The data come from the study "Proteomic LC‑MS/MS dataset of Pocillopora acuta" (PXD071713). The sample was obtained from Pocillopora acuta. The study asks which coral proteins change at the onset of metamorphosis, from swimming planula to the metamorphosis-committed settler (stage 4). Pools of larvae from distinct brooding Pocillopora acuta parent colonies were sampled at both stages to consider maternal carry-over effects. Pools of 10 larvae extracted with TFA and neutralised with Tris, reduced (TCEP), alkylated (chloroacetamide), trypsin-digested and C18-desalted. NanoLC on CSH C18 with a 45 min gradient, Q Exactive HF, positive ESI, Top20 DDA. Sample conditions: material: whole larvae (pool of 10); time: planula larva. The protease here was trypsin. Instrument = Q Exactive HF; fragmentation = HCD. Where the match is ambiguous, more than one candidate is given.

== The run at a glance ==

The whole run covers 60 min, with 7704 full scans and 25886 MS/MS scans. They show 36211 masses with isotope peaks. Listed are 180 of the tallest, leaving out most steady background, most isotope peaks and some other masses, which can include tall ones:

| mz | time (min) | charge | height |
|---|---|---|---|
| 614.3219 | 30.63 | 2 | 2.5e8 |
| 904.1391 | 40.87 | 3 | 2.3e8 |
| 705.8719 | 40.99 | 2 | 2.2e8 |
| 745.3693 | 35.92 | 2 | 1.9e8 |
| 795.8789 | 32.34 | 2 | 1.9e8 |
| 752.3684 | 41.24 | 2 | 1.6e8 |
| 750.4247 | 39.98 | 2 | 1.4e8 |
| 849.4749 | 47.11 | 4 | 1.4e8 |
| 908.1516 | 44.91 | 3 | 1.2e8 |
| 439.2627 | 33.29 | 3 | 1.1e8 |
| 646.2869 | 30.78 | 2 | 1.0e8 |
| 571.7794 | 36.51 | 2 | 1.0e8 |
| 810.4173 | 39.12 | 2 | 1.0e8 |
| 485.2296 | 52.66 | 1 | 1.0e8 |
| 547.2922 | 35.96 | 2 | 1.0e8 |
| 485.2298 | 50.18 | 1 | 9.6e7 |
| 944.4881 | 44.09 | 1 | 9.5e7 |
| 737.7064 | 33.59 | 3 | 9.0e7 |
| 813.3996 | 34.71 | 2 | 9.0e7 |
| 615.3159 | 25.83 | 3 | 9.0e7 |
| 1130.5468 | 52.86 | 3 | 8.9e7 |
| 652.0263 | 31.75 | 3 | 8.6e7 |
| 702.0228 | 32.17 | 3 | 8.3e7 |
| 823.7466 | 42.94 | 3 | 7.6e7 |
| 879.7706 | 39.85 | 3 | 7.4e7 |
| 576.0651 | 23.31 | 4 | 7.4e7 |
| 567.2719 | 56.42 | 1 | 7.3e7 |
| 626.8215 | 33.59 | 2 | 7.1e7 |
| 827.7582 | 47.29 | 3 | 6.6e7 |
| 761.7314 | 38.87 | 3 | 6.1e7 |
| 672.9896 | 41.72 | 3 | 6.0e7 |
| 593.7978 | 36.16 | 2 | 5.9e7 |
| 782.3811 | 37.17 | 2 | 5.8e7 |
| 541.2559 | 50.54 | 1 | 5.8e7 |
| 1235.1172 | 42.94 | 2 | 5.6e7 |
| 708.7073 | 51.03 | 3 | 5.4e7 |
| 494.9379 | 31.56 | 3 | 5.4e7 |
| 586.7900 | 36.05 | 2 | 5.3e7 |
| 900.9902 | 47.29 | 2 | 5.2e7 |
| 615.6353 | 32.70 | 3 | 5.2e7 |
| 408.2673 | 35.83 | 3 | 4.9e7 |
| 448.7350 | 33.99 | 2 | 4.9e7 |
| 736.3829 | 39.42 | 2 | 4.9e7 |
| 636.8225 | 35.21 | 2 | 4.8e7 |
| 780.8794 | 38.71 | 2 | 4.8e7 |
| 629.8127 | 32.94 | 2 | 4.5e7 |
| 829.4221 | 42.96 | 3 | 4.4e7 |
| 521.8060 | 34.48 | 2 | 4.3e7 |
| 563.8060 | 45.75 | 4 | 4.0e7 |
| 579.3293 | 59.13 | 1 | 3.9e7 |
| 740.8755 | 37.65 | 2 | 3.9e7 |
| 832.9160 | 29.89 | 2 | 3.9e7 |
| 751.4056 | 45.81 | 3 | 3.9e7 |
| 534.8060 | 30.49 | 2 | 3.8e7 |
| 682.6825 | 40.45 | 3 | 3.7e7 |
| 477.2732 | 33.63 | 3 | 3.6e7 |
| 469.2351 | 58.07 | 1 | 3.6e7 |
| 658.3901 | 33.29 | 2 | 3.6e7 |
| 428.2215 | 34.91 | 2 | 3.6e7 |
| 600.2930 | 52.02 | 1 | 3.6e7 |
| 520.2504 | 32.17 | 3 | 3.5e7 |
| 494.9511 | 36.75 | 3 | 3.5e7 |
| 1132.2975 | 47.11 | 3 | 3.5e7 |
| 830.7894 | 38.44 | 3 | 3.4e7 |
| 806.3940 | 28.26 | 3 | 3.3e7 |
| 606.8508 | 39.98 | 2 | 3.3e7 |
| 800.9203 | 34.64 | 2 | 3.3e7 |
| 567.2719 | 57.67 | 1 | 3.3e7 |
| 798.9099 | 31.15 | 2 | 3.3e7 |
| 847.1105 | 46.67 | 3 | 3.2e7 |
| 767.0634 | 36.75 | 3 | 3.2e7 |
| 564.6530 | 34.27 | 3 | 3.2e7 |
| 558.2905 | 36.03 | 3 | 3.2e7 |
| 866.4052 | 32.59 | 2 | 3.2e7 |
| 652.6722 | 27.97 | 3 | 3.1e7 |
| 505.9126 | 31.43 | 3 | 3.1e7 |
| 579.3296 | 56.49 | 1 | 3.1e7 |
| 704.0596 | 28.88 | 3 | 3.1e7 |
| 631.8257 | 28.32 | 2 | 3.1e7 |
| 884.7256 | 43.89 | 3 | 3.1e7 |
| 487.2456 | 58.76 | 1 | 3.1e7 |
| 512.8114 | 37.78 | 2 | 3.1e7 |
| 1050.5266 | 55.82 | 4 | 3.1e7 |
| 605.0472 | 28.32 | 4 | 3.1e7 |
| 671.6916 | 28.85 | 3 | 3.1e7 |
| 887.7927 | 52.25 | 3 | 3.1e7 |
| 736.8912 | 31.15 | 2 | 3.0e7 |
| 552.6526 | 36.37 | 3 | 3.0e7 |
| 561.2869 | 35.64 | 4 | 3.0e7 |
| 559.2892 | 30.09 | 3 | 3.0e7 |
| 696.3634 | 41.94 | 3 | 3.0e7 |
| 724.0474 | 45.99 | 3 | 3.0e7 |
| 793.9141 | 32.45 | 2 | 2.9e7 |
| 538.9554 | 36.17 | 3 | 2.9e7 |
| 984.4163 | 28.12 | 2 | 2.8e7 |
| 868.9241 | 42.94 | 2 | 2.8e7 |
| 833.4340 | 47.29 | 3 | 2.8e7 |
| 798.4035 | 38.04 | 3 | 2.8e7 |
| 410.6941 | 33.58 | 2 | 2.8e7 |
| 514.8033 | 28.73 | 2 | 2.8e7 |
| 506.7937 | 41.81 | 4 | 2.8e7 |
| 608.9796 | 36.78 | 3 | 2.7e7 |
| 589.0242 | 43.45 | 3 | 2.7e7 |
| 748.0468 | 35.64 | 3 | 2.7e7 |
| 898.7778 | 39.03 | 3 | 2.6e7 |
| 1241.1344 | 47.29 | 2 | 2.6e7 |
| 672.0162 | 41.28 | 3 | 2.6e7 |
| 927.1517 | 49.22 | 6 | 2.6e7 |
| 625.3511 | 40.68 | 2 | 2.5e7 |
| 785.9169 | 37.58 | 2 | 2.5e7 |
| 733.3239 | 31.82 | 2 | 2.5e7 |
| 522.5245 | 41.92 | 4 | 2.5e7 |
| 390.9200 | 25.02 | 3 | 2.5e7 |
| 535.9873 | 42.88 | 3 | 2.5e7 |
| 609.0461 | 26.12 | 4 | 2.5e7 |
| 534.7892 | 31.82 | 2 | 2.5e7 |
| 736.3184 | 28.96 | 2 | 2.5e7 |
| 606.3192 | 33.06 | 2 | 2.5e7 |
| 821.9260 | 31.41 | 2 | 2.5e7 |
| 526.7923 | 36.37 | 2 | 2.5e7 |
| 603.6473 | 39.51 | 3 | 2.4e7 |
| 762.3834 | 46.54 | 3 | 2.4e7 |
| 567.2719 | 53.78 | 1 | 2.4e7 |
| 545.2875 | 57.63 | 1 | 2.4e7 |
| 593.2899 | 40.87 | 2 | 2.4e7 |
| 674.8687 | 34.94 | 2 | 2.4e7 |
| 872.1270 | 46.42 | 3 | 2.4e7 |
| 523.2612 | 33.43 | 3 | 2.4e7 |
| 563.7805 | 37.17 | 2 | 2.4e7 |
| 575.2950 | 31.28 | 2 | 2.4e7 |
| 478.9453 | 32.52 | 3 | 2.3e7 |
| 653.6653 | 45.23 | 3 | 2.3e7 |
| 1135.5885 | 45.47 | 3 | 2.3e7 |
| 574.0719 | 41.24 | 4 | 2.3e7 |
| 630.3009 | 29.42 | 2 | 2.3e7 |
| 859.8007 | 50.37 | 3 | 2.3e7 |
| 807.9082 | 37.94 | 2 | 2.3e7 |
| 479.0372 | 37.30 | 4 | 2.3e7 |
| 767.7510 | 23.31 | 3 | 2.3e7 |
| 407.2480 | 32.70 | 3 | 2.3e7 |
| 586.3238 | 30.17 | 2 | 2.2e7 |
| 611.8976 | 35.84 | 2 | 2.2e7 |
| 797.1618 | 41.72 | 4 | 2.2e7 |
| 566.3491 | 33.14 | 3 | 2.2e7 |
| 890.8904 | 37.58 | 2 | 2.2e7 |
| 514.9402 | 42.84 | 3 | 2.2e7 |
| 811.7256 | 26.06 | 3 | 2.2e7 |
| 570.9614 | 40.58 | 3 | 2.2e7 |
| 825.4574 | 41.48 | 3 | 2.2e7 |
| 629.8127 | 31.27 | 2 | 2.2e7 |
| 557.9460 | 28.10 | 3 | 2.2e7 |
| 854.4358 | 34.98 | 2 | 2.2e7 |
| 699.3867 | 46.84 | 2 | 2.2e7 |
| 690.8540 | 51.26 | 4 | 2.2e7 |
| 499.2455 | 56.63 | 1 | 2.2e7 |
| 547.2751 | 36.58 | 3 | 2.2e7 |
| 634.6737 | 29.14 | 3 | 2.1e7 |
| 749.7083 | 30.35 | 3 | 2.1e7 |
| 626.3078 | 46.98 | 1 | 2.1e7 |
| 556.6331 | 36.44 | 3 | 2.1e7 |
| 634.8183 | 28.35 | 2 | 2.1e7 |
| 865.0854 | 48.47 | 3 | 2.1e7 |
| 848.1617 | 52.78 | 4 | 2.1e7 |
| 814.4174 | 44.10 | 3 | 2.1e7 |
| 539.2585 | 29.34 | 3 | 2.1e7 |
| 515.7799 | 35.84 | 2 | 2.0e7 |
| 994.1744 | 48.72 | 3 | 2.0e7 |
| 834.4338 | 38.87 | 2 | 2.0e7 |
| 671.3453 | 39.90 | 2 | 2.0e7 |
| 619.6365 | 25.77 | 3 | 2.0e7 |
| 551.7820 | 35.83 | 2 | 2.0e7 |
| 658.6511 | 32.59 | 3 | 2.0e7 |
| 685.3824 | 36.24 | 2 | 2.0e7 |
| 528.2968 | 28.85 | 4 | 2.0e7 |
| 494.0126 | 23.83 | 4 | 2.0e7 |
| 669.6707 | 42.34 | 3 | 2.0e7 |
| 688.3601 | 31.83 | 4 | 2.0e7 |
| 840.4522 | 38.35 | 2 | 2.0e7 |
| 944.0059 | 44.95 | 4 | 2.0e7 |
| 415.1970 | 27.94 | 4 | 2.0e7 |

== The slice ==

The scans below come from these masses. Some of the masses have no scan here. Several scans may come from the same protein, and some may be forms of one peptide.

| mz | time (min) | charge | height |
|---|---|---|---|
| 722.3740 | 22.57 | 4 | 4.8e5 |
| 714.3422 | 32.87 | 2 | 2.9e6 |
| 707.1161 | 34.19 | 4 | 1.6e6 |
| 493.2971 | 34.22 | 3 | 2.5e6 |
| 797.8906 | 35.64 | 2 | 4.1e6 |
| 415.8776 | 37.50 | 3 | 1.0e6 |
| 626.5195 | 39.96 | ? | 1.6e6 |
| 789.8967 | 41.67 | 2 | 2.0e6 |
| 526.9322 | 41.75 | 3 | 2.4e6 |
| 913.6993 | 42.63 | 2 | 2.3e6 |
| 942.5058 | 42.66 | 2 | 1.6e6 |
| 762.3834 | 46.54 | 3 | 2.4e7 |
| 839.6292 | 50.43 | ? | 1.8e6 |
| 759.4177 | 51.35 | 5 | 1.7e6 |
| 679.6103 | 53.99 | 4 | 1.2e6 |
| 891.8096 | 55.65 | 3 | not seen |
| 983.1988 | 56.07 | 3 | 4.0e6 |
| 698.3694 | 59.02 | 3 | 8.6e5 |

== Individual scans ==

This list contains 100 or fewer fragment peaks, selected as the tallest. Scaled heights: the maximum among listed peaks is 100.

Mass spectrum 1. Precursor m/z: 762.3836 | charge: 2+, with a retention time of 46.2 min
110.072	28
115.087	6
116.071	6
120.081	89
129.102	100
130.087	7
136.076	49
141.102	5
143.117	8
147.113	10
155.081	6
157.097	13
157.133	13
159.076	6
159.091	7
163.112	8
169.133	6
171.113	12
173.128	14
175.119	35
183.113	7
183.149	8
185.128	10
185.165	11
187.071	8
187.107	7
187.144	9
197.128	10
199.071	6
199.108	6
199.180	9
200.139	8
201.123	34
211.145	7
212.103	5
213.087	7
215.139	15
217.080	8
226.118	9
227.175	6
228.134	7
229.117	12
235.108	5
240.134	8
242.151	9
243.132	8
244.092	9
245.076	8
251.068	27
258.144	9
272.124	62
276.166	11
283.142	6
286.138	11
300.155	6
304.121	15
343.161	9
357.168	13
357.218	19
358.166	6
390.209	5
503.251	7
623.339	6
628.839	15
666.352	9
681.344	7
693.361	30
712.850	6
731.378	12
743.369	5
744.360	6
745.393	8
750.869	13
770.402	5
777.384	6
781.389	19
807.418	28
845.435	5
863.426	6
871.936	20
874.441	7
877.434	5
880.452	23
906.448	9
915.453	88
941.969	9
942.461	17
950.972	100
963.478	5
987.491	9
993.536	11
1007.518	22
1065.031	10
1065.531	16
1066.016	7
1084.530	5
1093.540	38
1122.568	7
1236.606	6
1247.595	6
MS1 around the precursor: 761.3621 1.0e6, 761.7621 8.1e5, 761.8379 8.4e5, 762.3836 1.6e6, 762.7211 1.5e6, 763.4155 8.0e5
Marked peaks: 175.119 y1 +R; 390.209 y4 +ASG; 666.352 y6 +YI; 781.389 y7 +D; 880.452 y8 +V; 993.536 y9 +L; 1122.568 y10 +E; 1236.606 y11 +N; 743.369 b7; 863.426 y8-NH3; 136.076 imm Y
Putative peptide: ACLNELVDYIASGR 0.90
Protein: Serine/threonine protein phosphatase 2A regulatory subunit (pdam_00015457, A0A3M6T7S1, Pocillopora damicornis)

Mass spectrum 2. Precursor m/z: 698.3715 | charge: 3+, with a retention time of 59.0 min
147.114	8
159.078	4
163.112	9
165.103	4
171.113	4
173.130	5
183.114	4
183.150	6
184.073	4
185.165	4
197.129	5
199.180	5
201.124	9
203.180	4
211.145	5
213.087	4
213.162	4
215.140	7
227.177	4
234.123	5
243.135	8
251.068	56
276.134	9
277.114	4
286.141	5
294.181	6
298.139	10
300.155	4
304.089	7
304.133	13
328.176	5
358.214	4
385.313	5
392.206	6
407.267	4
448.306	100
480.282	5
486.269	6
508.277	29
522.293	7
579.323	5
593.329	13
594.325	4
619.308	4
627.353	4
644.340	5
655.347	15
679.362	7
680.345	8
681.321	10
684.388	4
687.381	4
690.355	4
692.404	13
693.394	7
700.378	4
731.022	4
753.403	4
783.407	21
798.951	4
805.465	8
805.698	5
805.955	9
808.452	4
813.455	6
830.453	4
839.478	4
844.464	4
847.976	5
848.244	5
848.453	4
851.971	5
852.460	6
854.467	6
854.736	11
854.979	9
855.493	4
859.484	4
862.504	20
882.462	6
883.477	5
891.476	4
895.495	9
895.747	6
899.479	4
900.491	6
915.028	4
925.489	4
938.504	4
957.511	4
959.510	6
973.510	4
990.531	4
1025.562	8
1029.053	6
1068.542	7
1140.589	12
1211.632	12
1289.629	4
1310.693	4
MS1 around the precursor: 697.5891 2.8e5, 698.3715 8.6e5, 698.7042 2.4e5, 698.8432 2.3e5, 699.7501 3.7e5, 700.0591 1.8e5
Marked peaks: 147.114 y1 +K; 294.181 y2 +F; 407.267 y3 +L; 522.293 y4 +D; 593.329 y5 +A; 692.404 y6 +V; 862.504 y8 +GL; 1025.562 y9 +Y; 1140.589 y10 +D; 1211.632 y11 +A; 1310.693 y12 +V; 298.139 b3 +PEA; 508.277 b5 +PI; 655.347 b6 +F; 783.407 b7 +Q; 882.462 b8 +V; 1068.542 b10 +AD; 925.489 y17-NH3++; 480.282 a5; 627.353 a6; 286.141 internal VAD; 300.155 internal ADL; 358.214 internal PIF; 486.269 internal PIFQ
Putative peptide: PEAPIFQVADYGLVADLFK 0.99
Protein: Electron transfer flavoprotein subunit alpha (pdam_00013937, A0A3M6U8Q7, Pocillopora damicornis)

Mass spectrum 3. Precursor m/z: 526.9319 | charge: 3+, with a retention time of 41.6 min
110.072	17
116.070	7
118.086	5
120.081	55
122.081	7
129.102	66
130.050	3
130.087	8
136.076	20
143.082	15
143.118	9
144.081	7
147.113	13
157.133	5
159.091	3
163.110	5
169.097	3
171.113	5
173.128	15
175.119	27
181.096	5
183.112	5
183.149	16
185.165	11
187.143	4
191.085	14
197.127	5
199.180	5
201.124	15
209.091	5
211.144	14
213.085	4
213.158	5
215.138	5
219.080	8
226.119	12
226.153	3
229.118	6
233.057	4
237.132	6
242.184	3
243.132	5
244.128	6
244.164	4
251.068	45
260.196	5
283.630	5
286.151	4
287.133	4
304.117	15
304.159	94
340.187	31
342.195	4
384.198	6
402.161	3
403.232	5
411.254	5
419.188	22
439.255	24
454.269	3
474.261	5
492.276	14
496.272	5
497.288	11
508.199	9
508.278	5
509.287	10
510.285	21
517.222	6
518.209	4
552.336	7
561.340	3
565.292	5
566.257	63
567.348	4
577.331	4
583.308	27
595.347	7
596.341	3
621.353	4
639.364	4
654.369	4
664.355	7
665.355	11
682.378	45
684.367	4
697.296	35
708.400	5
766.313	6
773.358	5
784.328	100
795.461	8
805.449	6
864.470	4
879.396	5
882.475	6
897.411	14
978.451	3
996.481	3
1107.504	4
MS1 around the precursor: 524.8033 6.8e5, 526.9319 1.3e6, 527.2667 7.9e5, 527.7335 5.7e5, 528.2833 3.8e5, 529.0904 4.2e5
Marked peaks: 175.119 y1 +R; 304.159 y2 +E; 419.188 y3 +D; 566.257 y4 +F; 283.630 y4++; 697.296 y5 +M; 784.328 y6 +S; 897.411 y7 +L; 996.481 y8 +V; 244.128 b2 +DK; 454.269 b4 +PL; 583.308 b5 +E; 682.378 b6 +V; 795.461 b7 +L; 286.151 y2-H2O; 287.133 y2-NH3; 402.161 y3-NH3; 766.313 y6-H2O; 879.396 y7-H2O; 1107.504 y9-H2O; 226.119 b2-H2O; 565.292 b5-H2O; 665.355 b6-NH3; 173.128 internal LS-CO; 183.112 internal LS-H2O; 183.149 internal PL-CO; 185.165 internal VL-CO; 191.085 internal SM-CO; 201.124 internal LS; 211.144 internal PL; 213.158 internal VL; 215.138 internal LE-CO; 219.080 internal SM; 226.153 internal KP; 229.118 internal EV; 243.132 internal LE; 340.187 internal PLE; 439.255 internal PLEV; 552.336 internal PLEVL; 120.081 imm F
Putative peptide: DKPLEVLSMFDER 0.98
Protein: Uncharacterized protein (PMEA_00004039, A0AAU9WDZ7, Pocillopora meandrina)

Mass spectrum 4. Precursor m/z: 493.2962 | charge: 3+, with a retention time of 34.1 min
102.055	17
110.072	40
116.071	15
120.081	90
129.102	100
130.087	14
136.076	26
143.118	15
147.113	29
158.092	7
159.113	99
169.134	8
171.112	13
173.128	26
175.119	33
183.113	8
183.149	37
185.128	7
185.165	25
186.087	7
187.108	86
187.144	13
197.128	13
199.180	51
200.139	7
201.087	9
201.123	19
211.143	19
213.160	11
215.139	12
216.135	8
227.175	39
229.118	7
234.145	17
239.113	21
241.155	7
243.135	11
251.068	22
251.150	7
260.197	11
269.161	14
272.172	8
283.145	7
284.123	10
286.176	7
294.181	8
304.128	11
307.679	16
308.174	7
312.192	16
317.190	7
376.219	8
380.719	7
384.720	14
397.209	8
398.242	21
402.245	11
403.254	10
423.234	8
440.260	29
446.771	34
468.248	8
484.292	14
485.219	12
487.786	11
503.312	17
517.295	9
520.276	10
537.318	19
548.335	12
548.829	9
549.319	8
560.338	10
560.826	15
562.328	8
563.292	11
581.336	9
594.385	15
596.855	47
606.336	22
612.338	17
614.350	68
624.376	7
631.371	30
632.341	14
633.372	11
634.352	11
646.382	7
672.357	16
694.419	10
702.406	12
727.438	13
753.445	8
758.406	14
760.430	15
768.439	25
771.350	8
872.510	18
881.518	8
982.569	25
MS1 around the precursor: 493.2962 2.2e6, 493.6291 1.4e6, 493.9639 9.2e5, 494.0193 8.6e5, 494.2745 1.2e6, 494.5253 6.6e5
Marked peaks: 147.113 y1 +K; 234.145 y2 +S; 376.219 y4 +AA; 560.338 y6 +IA; 631.371 y7 +A; 768.439 y8 +H; 384.720 y8++; 881.518 y9 +L; 982.569 y10 +T; 548.335 y11++ +I; 596.855 y12++ +P; 398.242 y12+++; 646.382 y13++ +V; 187.108 b2 +SV; 286.176 b3 +V; 129.102 y1-H2O; 130.087 y1-NH3; 216.135 y2-H2O; 614.350 y7-NH3; 307.679 y7-NH3++; 159.113 a2; 294.181 internal PIT-H2O; 312.192 internal PIT; 423.234 internal TLHA; 633.372 internal PITLHA; 110.072 imm H
Putative peptide: SVVPITLHAIAAASK 0.99
Protein: Electron transfer flavoprotein subunit alpha (pdam_00013937, A0A3M6U8Q7, Pocillopora damicornis)

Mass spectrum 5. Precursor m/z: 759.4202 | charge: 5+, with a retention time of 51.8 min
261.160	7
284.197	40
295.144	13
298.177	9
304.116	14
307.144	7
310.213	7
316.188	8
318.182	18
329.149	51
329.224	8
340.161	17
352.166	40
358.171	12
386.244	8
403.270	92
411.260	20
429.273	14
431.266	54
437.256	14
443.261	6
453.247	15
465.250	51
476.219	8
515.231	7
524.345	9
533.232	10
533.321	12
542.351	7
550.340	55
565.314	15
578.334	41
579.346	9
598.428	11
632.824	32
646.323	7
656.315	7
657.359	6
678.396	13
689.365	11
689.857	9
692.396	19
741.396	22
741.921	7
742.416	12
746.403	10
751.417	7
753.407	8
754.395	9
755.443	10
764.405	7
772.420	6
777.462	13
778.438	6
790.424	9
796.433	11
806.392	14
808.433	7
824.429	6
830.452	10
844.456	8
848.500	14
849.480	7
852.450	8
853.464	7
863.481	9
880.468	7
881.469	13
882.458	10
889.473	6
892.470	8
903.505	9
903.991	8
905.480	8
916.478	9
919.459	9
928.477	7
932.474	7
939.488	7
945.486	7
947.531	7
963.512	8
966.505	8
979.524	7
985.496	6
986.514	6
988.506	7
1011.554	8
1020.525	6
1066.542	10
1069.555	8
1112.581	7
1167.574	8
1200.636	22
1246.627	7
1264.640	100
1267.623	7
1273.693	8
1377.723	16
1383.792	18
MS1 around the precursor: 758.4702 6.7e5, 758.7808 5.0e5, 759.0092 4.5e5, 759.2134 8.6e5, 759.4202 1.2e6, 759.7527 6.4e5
Marked peaks: none
Putative peptide: no confident match

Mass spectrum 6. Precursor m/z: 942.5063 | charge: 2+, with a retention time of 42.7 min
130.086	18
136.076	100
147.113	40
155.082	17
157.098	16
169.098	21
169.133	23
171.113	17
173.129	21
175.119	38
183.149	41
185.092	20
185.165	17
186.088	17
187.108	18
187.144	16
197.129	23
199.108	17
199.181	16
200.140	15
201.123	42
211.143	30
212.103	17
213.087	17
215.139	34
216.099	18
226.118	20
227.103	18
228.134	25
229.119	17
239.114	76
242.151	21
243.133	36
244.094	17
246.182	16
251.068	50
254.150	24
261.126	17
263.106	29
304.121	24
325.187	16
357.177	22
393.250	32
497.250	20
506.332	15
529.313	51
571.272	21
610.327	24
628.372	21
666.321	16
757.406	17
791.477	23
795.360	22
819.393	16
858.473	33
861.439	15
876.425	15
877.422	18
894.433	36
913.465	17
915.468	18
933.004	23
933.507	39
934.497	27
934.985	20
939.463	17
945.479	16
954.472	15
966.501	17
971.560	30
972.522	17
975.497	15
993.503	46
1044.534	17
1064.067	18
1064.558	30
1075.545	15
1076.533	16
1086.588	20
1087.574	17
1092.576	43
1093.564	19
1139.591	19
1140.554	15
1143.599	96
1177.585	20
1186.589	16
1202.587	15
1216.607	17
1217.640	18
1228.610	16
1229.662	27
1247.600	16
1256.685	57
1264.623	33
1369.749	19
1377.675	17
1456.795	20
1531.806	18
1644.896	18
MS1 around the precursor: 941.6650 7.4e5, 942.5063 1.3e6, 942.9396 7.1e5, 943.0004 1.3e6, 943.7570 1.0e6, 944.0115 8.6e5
Marked peaks: 175.119 y1 +R; 529.313 y5; 628.372 y6 +V; 757.406 y7 +E; 858.473 y8 +T; 971.560 y9 +L; 1086.588 y10 +D; 1143.599 y11 +G; 1256.685 y12 +L; 1369.749 y13 +L; 1456.795 y14 +S; 243.133 b2 +LE; 357.177 b3 +N; 913.465 b9; 610.327 b6-H2O; 215.139 a2; 933.507 p-H2O++
Putative peptide: LENASLLGDLTEVPVASR 0.99
Protein: Anion exchange protein (pdam_00009357, A0A3M6TXN0, Pocillopora damicornis)

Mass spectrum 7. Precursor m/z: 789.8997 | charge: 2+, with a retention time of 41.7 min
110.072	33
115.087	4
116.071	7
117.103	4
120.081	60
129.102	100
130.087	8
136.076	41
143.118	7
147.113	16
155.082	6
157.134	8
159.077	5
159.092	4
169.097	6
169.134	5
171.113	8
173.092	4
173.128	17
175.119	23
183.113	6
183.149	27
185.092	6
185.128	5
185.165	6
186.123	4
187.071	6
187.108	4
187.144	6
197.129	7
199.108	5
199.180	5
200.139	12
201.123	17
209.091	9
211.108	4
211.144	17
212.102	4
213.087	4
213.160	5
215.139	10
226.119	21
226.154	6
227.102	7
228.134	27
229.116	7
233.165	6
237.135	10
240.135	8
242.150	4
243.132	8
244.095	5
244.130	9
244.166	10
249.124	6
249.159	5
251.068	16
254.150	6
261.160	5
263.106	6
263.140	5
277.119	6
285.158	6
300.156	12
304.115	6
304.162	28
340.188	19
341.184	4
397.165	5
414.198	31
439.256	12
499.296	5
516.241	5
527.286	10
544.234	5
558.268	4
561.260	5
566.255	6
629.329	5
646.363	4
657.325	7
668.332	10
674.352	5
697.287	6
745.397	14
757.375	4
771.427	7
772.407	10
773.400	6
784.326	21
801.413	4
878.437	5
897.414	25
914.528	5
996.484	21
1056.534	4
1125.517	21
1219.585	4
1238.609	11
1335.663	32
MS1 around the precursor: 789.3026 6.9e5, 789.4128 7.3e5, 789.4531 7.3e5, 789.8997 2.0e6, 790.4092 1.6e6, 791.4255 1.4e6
The same neutral mass as scan 3, in a different charge state and at about the same time. Recurring here: scan 3's b2, y1, y2, y4, y5, y6, y7 and y8.
Marked peaks: 175.119 y1 +R; 304.162 y2 +E; 566.255 y4 +FD; 697.287 y5 +M; 784.326 y6 +S; 897.414 y7 +L; 996.484 y8 +V; 1125.517 y9 +E; 1238.609 y10 +L; 1335.663 y11 +P; 668.332 y11++; 244.130 b2 +DK; 341.184 b3 +P; 226.119 b2-H2O; 227.102 b2-NH3; 340.188 internal PLE; 439.256 internal PLEV; 120.081 imm F
Putative peptide: DKPLEVLSMFDER 0.90
Protein: Uncharacterized protein (PMEA_00004039, A0AAU9WDZ7, Pocillopora meandrina)

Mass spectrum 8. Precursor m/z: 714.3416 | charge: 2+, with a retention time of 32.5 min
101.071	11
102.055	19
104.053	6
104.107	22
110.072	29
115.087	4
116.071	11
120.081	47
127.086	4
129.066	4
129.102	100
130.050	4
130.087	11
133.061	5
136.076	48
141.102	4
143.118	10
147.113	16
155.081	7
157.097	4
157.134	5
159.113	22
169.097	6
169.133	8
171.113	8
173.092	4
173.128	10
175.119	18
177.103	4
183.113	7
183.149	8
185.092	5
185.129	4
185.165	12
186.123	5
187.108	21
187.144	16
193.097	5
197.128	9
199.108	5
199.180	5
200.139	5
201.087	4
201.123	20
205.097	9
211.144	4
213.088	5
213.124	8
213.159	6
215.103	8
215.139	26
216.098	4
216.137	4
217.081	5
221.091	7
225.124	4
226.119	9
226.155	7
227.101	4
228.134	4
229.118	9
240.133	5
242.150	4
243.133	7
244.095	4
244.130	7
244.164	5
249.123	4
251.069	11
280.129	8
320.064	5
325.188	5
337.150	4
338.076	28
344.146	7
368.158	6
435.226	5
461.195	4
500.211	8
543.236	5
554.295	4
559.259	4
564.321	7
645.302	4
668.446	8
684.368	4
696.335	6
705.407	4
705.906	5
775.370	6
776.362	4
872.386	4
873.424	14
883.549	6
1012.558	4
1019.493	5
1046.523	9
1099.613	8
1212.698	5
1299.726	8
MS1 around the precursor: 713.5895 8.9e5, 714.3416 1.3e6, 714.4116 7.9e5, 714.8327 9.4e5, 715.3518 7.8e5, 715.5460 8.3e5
Marked peaks: none
Putative peptide: unidentified

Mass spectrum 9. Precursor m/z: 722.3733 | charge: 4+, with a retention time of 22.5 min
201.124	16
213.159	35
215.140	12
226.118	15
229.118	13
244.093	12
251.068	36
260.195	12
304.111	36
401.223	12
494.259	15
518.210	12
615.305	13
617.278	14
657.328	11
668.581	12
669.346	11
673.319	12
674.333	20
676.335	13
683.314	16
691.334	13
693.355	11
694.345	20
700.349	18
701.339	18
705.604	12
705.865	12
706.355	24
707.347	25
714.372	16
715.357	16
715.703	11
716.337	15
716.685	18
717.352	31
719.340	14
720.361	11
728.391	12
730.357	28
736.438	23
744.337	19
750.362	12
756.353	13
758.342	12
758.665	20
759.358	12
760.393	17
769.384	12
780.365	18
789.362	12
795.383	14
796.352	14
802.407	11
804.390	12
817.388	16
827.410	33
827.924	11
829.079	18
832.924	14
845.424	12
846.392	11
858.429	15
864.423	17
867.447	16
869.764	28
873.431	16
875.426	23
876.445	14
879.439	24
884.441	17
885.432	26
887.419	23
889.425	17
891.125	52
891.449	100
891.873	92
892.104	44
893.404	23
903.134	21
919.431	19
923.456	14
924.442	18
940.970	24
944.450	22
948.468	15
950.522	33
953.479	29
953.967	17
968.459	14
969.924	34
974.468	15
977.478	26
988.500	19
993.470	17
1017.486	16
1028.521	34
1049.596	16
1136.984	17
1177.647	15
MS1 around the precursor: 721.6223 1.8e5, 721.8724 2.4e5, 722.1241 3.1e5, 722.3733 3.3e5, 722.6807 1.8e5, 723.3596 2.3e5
Marked peaks: 260.195 y2 +IK; 736.438 y6; 950.522 y8 +DV; 1049.596 y9 +V; 1177.647 y10 +Q; 829.079 y22+++; 891.125 y24+++ +GE; 668.581 y24++++; 213.159 b2 +LV; 730.357 b7; 494.259 b10++ +VTG; 716.685 b20+++; 875.426 b24+++; 832.924 y14-H2O++; 716.337 b14-H2O++; 717.352 p-NH3++++
Putative peptide: LVGEHGHVTGVDM[+15.9949]TKEQVDVANKYIK at M+3 0.60; alternatively none of these 0.40
Protein: Arsenite methyltransferase (pdam_00012885, A0A3M6UYP2, Pocillopora damicornis), if the peptide is right

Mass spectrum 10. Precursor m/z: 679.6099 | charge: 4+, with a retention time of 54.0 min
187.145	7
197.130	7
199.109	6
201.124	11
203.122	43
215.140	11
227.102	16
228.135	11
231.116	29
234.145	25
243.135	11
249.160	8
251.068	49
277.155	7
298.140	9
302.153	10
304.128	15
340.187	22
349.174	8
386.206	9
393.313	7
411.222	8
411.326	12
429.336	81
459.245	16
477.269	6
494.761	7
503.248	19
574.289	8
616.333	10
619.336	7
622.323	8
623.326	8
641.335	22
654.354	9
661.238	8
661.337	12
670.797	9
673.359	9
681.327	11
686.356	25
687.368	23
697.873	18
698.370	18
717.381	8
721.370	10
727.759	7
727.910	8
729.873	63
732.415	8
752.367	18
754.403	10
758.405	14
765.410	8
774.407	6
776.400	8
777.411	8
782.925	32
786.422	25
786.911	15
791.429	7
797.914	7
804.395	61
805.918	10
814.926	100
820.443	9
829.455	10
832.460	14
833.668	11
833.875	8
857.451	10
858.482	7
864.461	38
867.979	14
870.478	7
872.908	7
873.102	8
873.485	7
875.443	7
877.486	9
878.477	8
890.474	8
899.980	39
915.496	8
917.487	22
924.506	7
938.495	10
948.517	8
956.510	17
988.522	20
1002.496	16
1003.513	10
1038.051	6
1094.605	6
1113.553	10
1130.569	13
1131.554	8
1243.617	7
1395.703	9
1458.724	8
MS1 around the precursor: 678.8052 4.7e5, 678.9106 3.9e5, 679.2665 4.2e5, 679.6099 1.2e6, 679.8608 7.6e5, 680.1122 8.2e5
Marked peaks: 234.145 y2 +SK; 349.174 y3 +D; 477.269 y4 +K; 681.327 y6 +GM[+15.9949]; 752.367 y7 +A; 1002.496 y9 +HL; 1130.569 y10 +Q; 622.323 y11++ +I; 686.356 y13++ +GA; 1458.724 y14 +S; 729.873 y14++; 786.422 y15++ +I; 814.926 y16++ +G; 864.461 y17++ +V; 899.980 y18++ +A; 956.510 y19++ +I; 1038.051 y20++ +Y; 1094.605 y21++ +L; 231.116 b2 +MV; 302.153 b3 +A; 641.335 b6 +PEL; 804.395 b7 +Y; 917.487 b8 +I; 988.522 b9 +A; 1113.553 y10-NH3; 654.354 y13-CH4SO++; 697.873 y14-CH4SO++; 721.370 y14-NH3++; 777.411 y15-H2O++; 782.925 y16-CH4SO++; 805.918 y16-H2O++; 832.460 y17-CH4SO++; 867.979 y18-CH4SO++; 623.326 b6-H2O; 203.122 a2; 776.400 a7; 199.109 internal PE-CO; 201.124 internal IS; 215.140 internal EL-CO; 227.102 internal PE; 228.135 internal AVG; 243.135 internal EL; 249.160 internal LY-CO; 277.155 internal LY; 298.140 internal APE; 340.187 internal PEL; 411.222 internal APEL; 503.248 internal PELY; 616.333 internal PELYI; 687.368 internal PELYIA; 698.370 y14-CH4SO++ iso1
Putative peptide: MVAPELYIAVGISGAIQHLAGM[+15.9949]KDSK 0.99
Protein: Electron transfer flavoprotein subunit alpha (pdam_00013937, A0A3M6U8Q7, Pocillopora damicornis)

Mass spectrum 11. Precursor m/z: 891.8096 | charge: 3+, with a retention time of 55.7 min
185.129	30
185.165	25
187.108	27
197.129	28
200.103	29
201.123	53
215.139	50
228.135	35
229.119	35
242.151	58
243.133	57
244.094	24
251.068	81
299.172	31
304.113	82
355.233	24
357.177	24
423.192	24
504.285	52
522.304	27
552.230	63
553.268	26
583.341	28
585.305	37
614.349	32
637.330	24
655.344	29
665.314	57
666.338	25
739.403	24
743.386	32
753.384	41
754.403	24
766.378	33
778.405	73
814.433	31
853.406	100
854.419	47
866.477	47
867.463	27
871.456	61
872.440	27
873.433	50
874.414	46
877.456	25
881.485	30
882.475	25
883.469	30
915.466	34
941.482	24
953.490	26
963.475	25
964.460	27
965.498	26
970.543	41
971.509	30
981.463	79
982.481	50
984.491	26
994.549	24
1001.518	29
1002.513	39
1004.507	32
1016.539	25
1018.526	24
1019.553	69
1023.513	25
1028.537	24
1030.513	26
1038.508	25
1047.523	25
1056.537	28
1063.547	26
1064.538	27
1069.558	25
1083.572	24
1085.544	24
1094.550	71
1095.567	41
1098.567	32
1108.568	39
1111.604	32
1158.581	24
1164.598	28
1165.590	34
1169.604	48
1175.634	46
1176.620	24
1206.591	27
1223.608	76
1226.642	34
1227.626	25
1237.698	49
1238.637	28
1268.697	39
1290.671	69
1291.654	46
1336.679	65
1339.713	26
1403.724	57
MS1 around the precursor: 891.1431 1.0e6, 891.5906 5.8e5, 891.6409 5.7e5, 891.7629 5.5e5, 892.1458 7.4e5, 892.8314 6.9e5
Marked peaks: 522.304 y4; 637.330 y5 +D; 766.378 y6 +E; 853.406 y7 +S; 981.463 y8 +Q; 1094.550 y9 +I; 1223.608 y10 +E; 1336.679 y11 +I; 242.151 b3 +VAA; 355.233 b4 +L; 583.341 b6 +LD; 1237.698 b12
Putative peptide: VAALLDVAQLQDVIEIQSEDTFVR at M+1 0.95
Protein: Electron transfer flavoprotein subunit alpha (pdam_00013937, A0A3M6U8Q7, Pocillopora damicornis)

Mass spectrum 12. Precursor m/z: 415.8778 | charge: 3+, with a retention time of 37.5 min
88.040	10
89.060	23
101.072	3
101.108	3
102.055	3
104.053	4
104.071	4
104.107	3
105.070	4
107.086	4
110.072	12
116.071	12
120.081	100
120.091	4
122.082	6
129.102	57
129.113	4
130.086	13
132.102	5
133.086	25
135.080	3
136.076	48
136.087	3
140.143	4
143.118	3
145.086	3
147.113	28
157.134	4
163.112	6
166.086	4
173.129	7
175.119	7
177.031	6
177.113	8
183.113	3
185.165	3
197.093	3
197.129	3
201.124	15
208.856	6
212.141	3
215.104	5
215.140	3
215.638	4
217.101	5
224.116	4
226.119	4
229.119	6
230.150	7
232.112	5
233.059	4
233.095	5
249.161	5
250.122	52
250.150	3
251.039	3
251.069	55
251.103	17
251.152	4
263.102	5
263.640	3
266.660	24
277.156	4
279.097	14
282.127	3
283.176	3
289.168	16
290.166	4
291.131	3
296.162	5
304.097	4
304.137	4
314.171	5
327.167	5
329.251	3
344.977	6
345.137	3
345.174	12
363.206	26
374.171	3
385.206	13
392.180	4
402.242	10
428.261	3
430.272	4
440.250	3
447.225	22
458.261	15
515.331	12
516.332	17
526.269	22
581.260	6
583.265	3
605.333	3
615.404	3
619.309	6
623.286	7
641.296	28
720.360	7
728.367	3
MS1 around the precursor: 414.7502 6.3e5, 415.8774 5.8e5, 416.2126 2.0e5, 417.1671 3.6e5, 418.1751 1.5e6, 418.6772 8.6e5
Marked peaks: 147.113 y1 +K; 250.122 y2 +C; 363.206 y3 +L; 526.269 y4 +Y; 263.640 y4++; 641.296 y5 +D; 230.150 b2 +TK; 345.174 b3 +D; 458.261 b4 +L; 605.333 b5 +F; 720.360 b6 +D; 129.102 y1-H2O; 130.086 y1-NH3; 232.112 y2-H2O; 233.095 y2-NH3; 623.286 y5-H2O; 212.141 b2-H2O; 327.167 b3-H2O; 440.250 b4-H2O; 392.180 internal DYL; 88.040 imm D; 101.108 imm K; 120.081 imm F; 136.076 imm Y
Putative peptide: TKDLFDYLCK 0.90
Protein: DUF3456 domain-containing protein (pdam_00014154, A0A3M6TN10, Pocillopora damicornis)

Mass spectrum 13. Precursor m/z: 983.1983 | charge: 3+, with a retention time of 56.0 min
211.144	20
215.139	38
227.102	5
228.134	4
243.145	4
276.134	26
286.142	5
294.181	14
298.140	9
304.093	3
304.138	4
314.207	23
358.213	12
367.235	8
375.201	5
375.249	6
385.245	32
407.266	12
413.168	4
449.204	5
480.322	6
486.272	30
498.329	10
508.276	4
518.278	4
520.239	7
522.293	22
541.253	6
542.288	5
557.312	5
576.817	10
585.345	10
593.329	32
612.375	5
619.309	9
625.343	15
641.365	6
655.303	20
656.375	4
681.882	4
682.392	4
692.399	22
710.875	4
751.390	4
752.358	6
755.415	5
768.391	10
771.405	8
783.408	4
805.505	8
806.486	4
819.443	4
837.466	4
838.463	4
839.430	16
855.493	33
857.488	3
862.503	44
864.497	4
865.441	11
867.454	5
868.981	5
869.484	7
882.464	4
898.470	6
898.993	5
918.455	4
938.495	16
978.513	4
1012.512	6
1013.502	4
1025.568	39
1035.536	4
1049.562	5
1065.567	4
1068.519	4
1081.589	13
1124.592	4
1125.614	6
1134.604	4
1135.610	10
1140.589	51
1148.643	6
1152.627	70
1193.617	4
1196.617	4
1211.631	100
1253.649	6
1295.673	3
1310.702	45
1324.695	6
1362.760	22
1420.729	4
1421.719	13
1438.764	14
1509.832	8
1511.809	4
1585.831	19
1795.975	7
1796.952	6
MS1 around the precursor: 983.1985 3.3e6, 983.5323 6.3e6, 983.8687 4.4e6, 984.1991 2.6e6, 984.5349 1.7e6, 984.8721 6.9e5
Relative to scan 2, the neutral mass is about 854.48 Da heavier. Shared peaks include scan 2's y4, y5, y6, y8, y9, y10, y11 and y12. Shifted by that mass: scan 2's b3 to 1152.627 (b11 here), b5 to 1362.760 (b13 here), b6 to 1509.832 (b14 here).
Marked peaks: 294.181 y2 +FK; 407.266 y3 +L; 522.293 y4 +D; 593.329 y5 +A; 692.399 y6 +V; 862.503 y8 +GL; 1025.568 y9 +Y; 1140.589 y10 +D; 1211.631 y11 +A; 1310.702 y12 +V; 1438.764 y13 +Q; 1585.831 y14 +F; 1795.975 y16 +PI; 215.139 b2 +TI; 314.207 b3 +V; 385.245 b4 +A; 498.329 b5 +I; 612.375 b6 +N; 855.493 b8 +KD; 1081.589 b10 +PE; 1152.627 b11 +A; 576.817 b11++; 625.343 b12++ +P; 1362.760 b13 +I; 681.882 b13++; 1509.832 b14 +F; 755.415 b14++; 819.443 b15++ +Q; 868.981 b16++ +V; 1193.617 y11-H2O; 1421.719 y13-NH3; 710.875 y13-H2O++; 367.235 b4-H2O; 480.322 b5-H2O; 838.463 b8-NH3; 1135.610 b11-NH3; 211.144 internal PI; 227.102 internal PE; 228.134 internal IN; 243.145 internal NK; 276.134 internal FQ; 286.142 internal VAD; 298.140 internal PEA; 358.213 internal PIF; 375.201 internal FQV; 413.168 internal DPEA; 449.204 internal VADY; 486.272 internal PIFQ; 508.276 internal PEAPI; 656.375 internal PIFQVA; 869.484 b16++ iso1
Putative peptide: TIVAINKDPEAPIFQVADYGLVADLFK 0.99
Protein: Electron transfer flavoprotein subunit alpha (pdam_00013937, A0A3M6U8Q7, Pocillopora damicornis)

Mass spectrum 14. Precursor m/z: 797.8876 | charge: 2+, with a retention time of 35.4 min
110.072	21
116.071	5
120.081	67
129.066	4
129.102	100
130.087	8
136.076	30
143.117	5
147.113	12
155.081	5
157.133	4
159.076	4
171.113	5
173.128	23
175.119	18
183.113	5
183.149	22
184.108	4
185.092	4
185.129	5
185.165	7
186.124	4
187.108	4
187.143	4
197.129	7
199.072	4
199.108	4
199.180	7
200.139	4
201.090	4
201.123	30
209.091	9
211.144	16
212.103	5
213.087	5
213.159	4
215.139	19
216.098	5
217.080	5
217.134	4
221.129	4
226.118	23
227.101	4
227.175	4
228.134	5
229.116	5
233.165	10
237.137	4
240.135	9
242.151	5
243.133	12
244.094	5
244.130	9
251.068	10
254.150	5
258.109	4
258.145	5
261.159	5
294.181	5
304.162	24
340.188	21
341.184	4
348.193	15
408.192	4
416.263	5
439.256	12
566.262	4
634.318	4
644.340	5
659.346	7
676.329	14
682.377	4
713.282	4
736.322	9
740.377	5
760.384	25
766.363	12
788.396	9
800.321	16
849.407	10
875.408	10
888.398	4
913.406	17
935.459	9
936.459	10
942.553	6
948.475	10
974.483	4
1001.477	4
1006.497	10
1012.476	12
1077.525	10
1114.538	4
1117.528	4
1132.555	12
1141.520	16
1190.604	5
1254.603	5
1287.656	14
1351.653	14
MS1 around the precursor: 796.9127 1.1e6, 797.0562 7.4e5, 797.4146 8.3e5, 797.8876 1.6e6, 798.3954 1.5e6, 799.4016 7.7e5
Against scan 7, the neutral mass is about 15.98 Da heavier. The peaks in common include that scan's b2, b3, y1, y2 and y4. Moved by the same mass, divided by the ion's charge: that scan's y7 to 913.406, y8 to 1012.476, y10 to 1254.603, y11 to 1351.653, y11++ to 676.329.
Marked peaks: 175.119 y1 +R; 304.162 y2 +E; 566.262 y4 +FD; 800.321 y6 +SM[+15.9949]; 913.406 y7 +L; 1012.476 y8 +V; 1141.520 y9 +E; 1254.603 y10 +L; 1351.653 y11 +P; 676.329 y11++; 740.377 y12++ +K; 244.130 b2 +DK; 341.184 b3 +P; 682.377 b6 +LEV; 736.322 y6-CH4SO; 849.407 y7-CH4SO; 948.475 y8-CH4SO; 1077.525 y9-CH4SO; 1190.604 y10-CH4SO; 1287.656 y11-CH4SO; 226.118 b2-H2O; 227.101 b2-NH3; 340.188 internal PLE; 439.256 internal PLEV; 120.081 imm F
Putative peptide: DKPLEVLSM[+15.9949]FDER 0.90
Protein: Uncharacterized protein (PMEA_00004039, A0AAU9WDZ7, Pocillopora meandrina)

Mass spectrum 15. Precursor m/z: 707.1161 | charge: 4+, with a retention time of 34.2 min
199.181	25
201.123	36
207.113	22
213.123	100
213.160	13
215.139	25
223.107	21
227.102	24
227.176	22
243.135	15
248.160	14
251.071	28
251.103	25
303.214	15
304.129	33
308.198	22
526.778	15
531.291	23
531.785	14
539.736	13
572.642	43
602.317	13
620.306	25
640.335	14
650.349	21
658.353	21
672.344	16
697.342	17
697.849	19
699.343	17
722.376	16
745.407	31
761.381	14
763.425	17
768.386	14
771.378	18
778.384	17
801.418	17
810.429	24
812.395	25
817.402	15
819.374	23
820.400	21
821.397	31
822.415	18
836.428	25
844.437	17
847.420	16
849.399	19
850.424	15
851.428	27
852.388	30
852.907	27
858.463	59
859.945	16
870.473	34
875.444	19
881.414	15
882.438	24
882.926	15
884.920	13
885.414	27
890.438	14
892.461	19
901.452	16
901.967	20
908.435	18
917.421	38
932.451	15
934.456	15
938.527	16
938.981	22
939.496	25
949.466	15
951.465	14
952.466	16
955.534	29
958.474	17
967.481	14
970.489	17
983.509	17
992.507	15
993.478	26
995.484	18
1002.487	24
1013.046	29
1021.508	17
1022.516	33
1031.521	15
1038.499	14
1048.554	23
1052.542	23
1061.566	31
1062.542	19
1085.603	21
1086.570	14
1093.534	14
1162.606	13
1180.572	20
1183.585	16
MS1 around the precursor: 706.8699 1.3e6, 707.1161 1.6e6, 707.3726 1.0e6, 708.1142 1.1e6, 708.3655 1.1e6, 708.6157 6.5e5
Marked peaks: 248.160 y2 +TK; 938.527 y8; 1085.603 y9 +F; 745.407 y12++ +EFK; 858.463 y14++ +PE; 572.642 y14+++; 901.967 y15++ +S; 201.123 b2 +VT; 650.349 b6; 763.425 b7 +I; 892.461 b8 +E; 1021.508 b9 +E; 801.418 y13-NH3++; 1022.516 y17-NH3++; 531.291 b5-H2O; 875.444 b8-NH3; 934.456 b16-H2O++
Putative peptide: VTYKGTIEESPEEFKFNVHNILTK at M+2 0.85; alternatively none of these 0.15
Protein: Arsenite methyltransferase (pdam_00012885, A0A3M6UYP2, Pocillopora damicornis)

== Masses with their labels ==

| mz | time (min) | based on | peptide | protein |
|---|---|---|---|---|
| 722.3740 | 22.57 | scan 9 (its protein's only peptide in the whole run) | LVGEHGHVTGVDM[+15.9949]TKEQVDVANKYIK at M+3 (uncertain) | Arsenite methyltransferase (A0A3M6UYP2), if the peptide is right (rests on one peptide) |
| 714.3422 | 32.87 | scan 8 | not assigned | - |
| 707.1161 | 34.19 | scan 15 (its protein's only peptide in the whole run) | VTYKGTIEESPEEFKFNVHNILTK at M+2 | Arsenite methyltransferase (A0A3M6UYP2) (rests on one peptide) |
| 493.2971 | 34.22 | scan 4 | SVVPITLHAIAAASK | Electron transfer flavoprotein subunit alpha (A0A3M6U8Q7) |
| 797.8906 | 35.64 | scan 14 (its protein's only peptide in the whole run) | DKPLEVLSM[+15.9949]FDER | Uncharacterized protein (A0AAU9WDZ7) (rests on one peptide) |
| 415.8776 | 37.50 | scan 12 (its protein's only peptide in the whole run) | TKDLFDYLCK | DUF3456 domain-containing protein (A0A3M6TN10) (rests on one peptide) |
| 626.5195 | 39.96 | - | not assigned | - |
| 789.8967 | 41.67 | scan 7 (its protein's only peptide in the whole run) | DKPLEVLSMFDER | Uncharacterized protein (A0AAU9WDZ7) (rests on one peptide) |
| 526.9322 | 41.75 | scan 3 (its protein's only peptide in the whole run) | DKPLEVLSMFDER | Uncharacterized protein (A0AAU9WDZ7) (rests on one peptide) |
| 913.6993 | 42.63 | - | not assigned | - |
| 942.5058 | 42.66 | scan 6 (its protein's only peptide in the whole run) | LENASLLGDLTEVPVASR | Anion exchange protein (A0A3M6TXN0) (rests on one peptide) |
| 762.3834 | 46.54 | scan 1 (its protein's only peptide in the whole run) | ACLNELVDYIASGR | Serine/threonine protein phosphatase 2A regulatory subunit (A0A3M6T7S1) (rests on one peptide) |
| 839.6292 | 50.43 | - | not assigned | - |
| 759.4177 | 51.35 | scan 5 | not assigned | - |
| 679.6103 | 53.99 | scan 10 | MVAPELYIAVGISGAIQHLAGM[+15.9949]KDSK | Electron transfer flavoprotein subunit alpha (A0A3M6U8Q7) |
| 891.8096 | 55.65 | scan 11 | VAALLDVAQLQDVIEIQSEDTFVR at M+1 | Electron transfer flavoprotein subunit alpha (A0A3M6U8Q7) |
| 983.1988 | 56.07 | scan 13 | TIVAINKDPEAPIFQVADYGLVADLFK | Electron transfer flavoprotein subunit alpha (A0A3M6U8Q7) |
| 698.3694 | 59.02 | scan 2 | PEAPIFQVADYGLVADLFK | Electron transfer flavoprotein subunit alpha (A0A3M6U8Q7) |

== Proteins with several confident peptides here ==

- Scans 2, 4, 10, 11 and 13: 5 peptides of Electron transfer flavoprotein subunit alpha (pdam_00013937, A0A3M6U8Q7, Pocillopora damicornis). These scans cover residues 39-53, 130-153 and 277-329 of its 338 residues.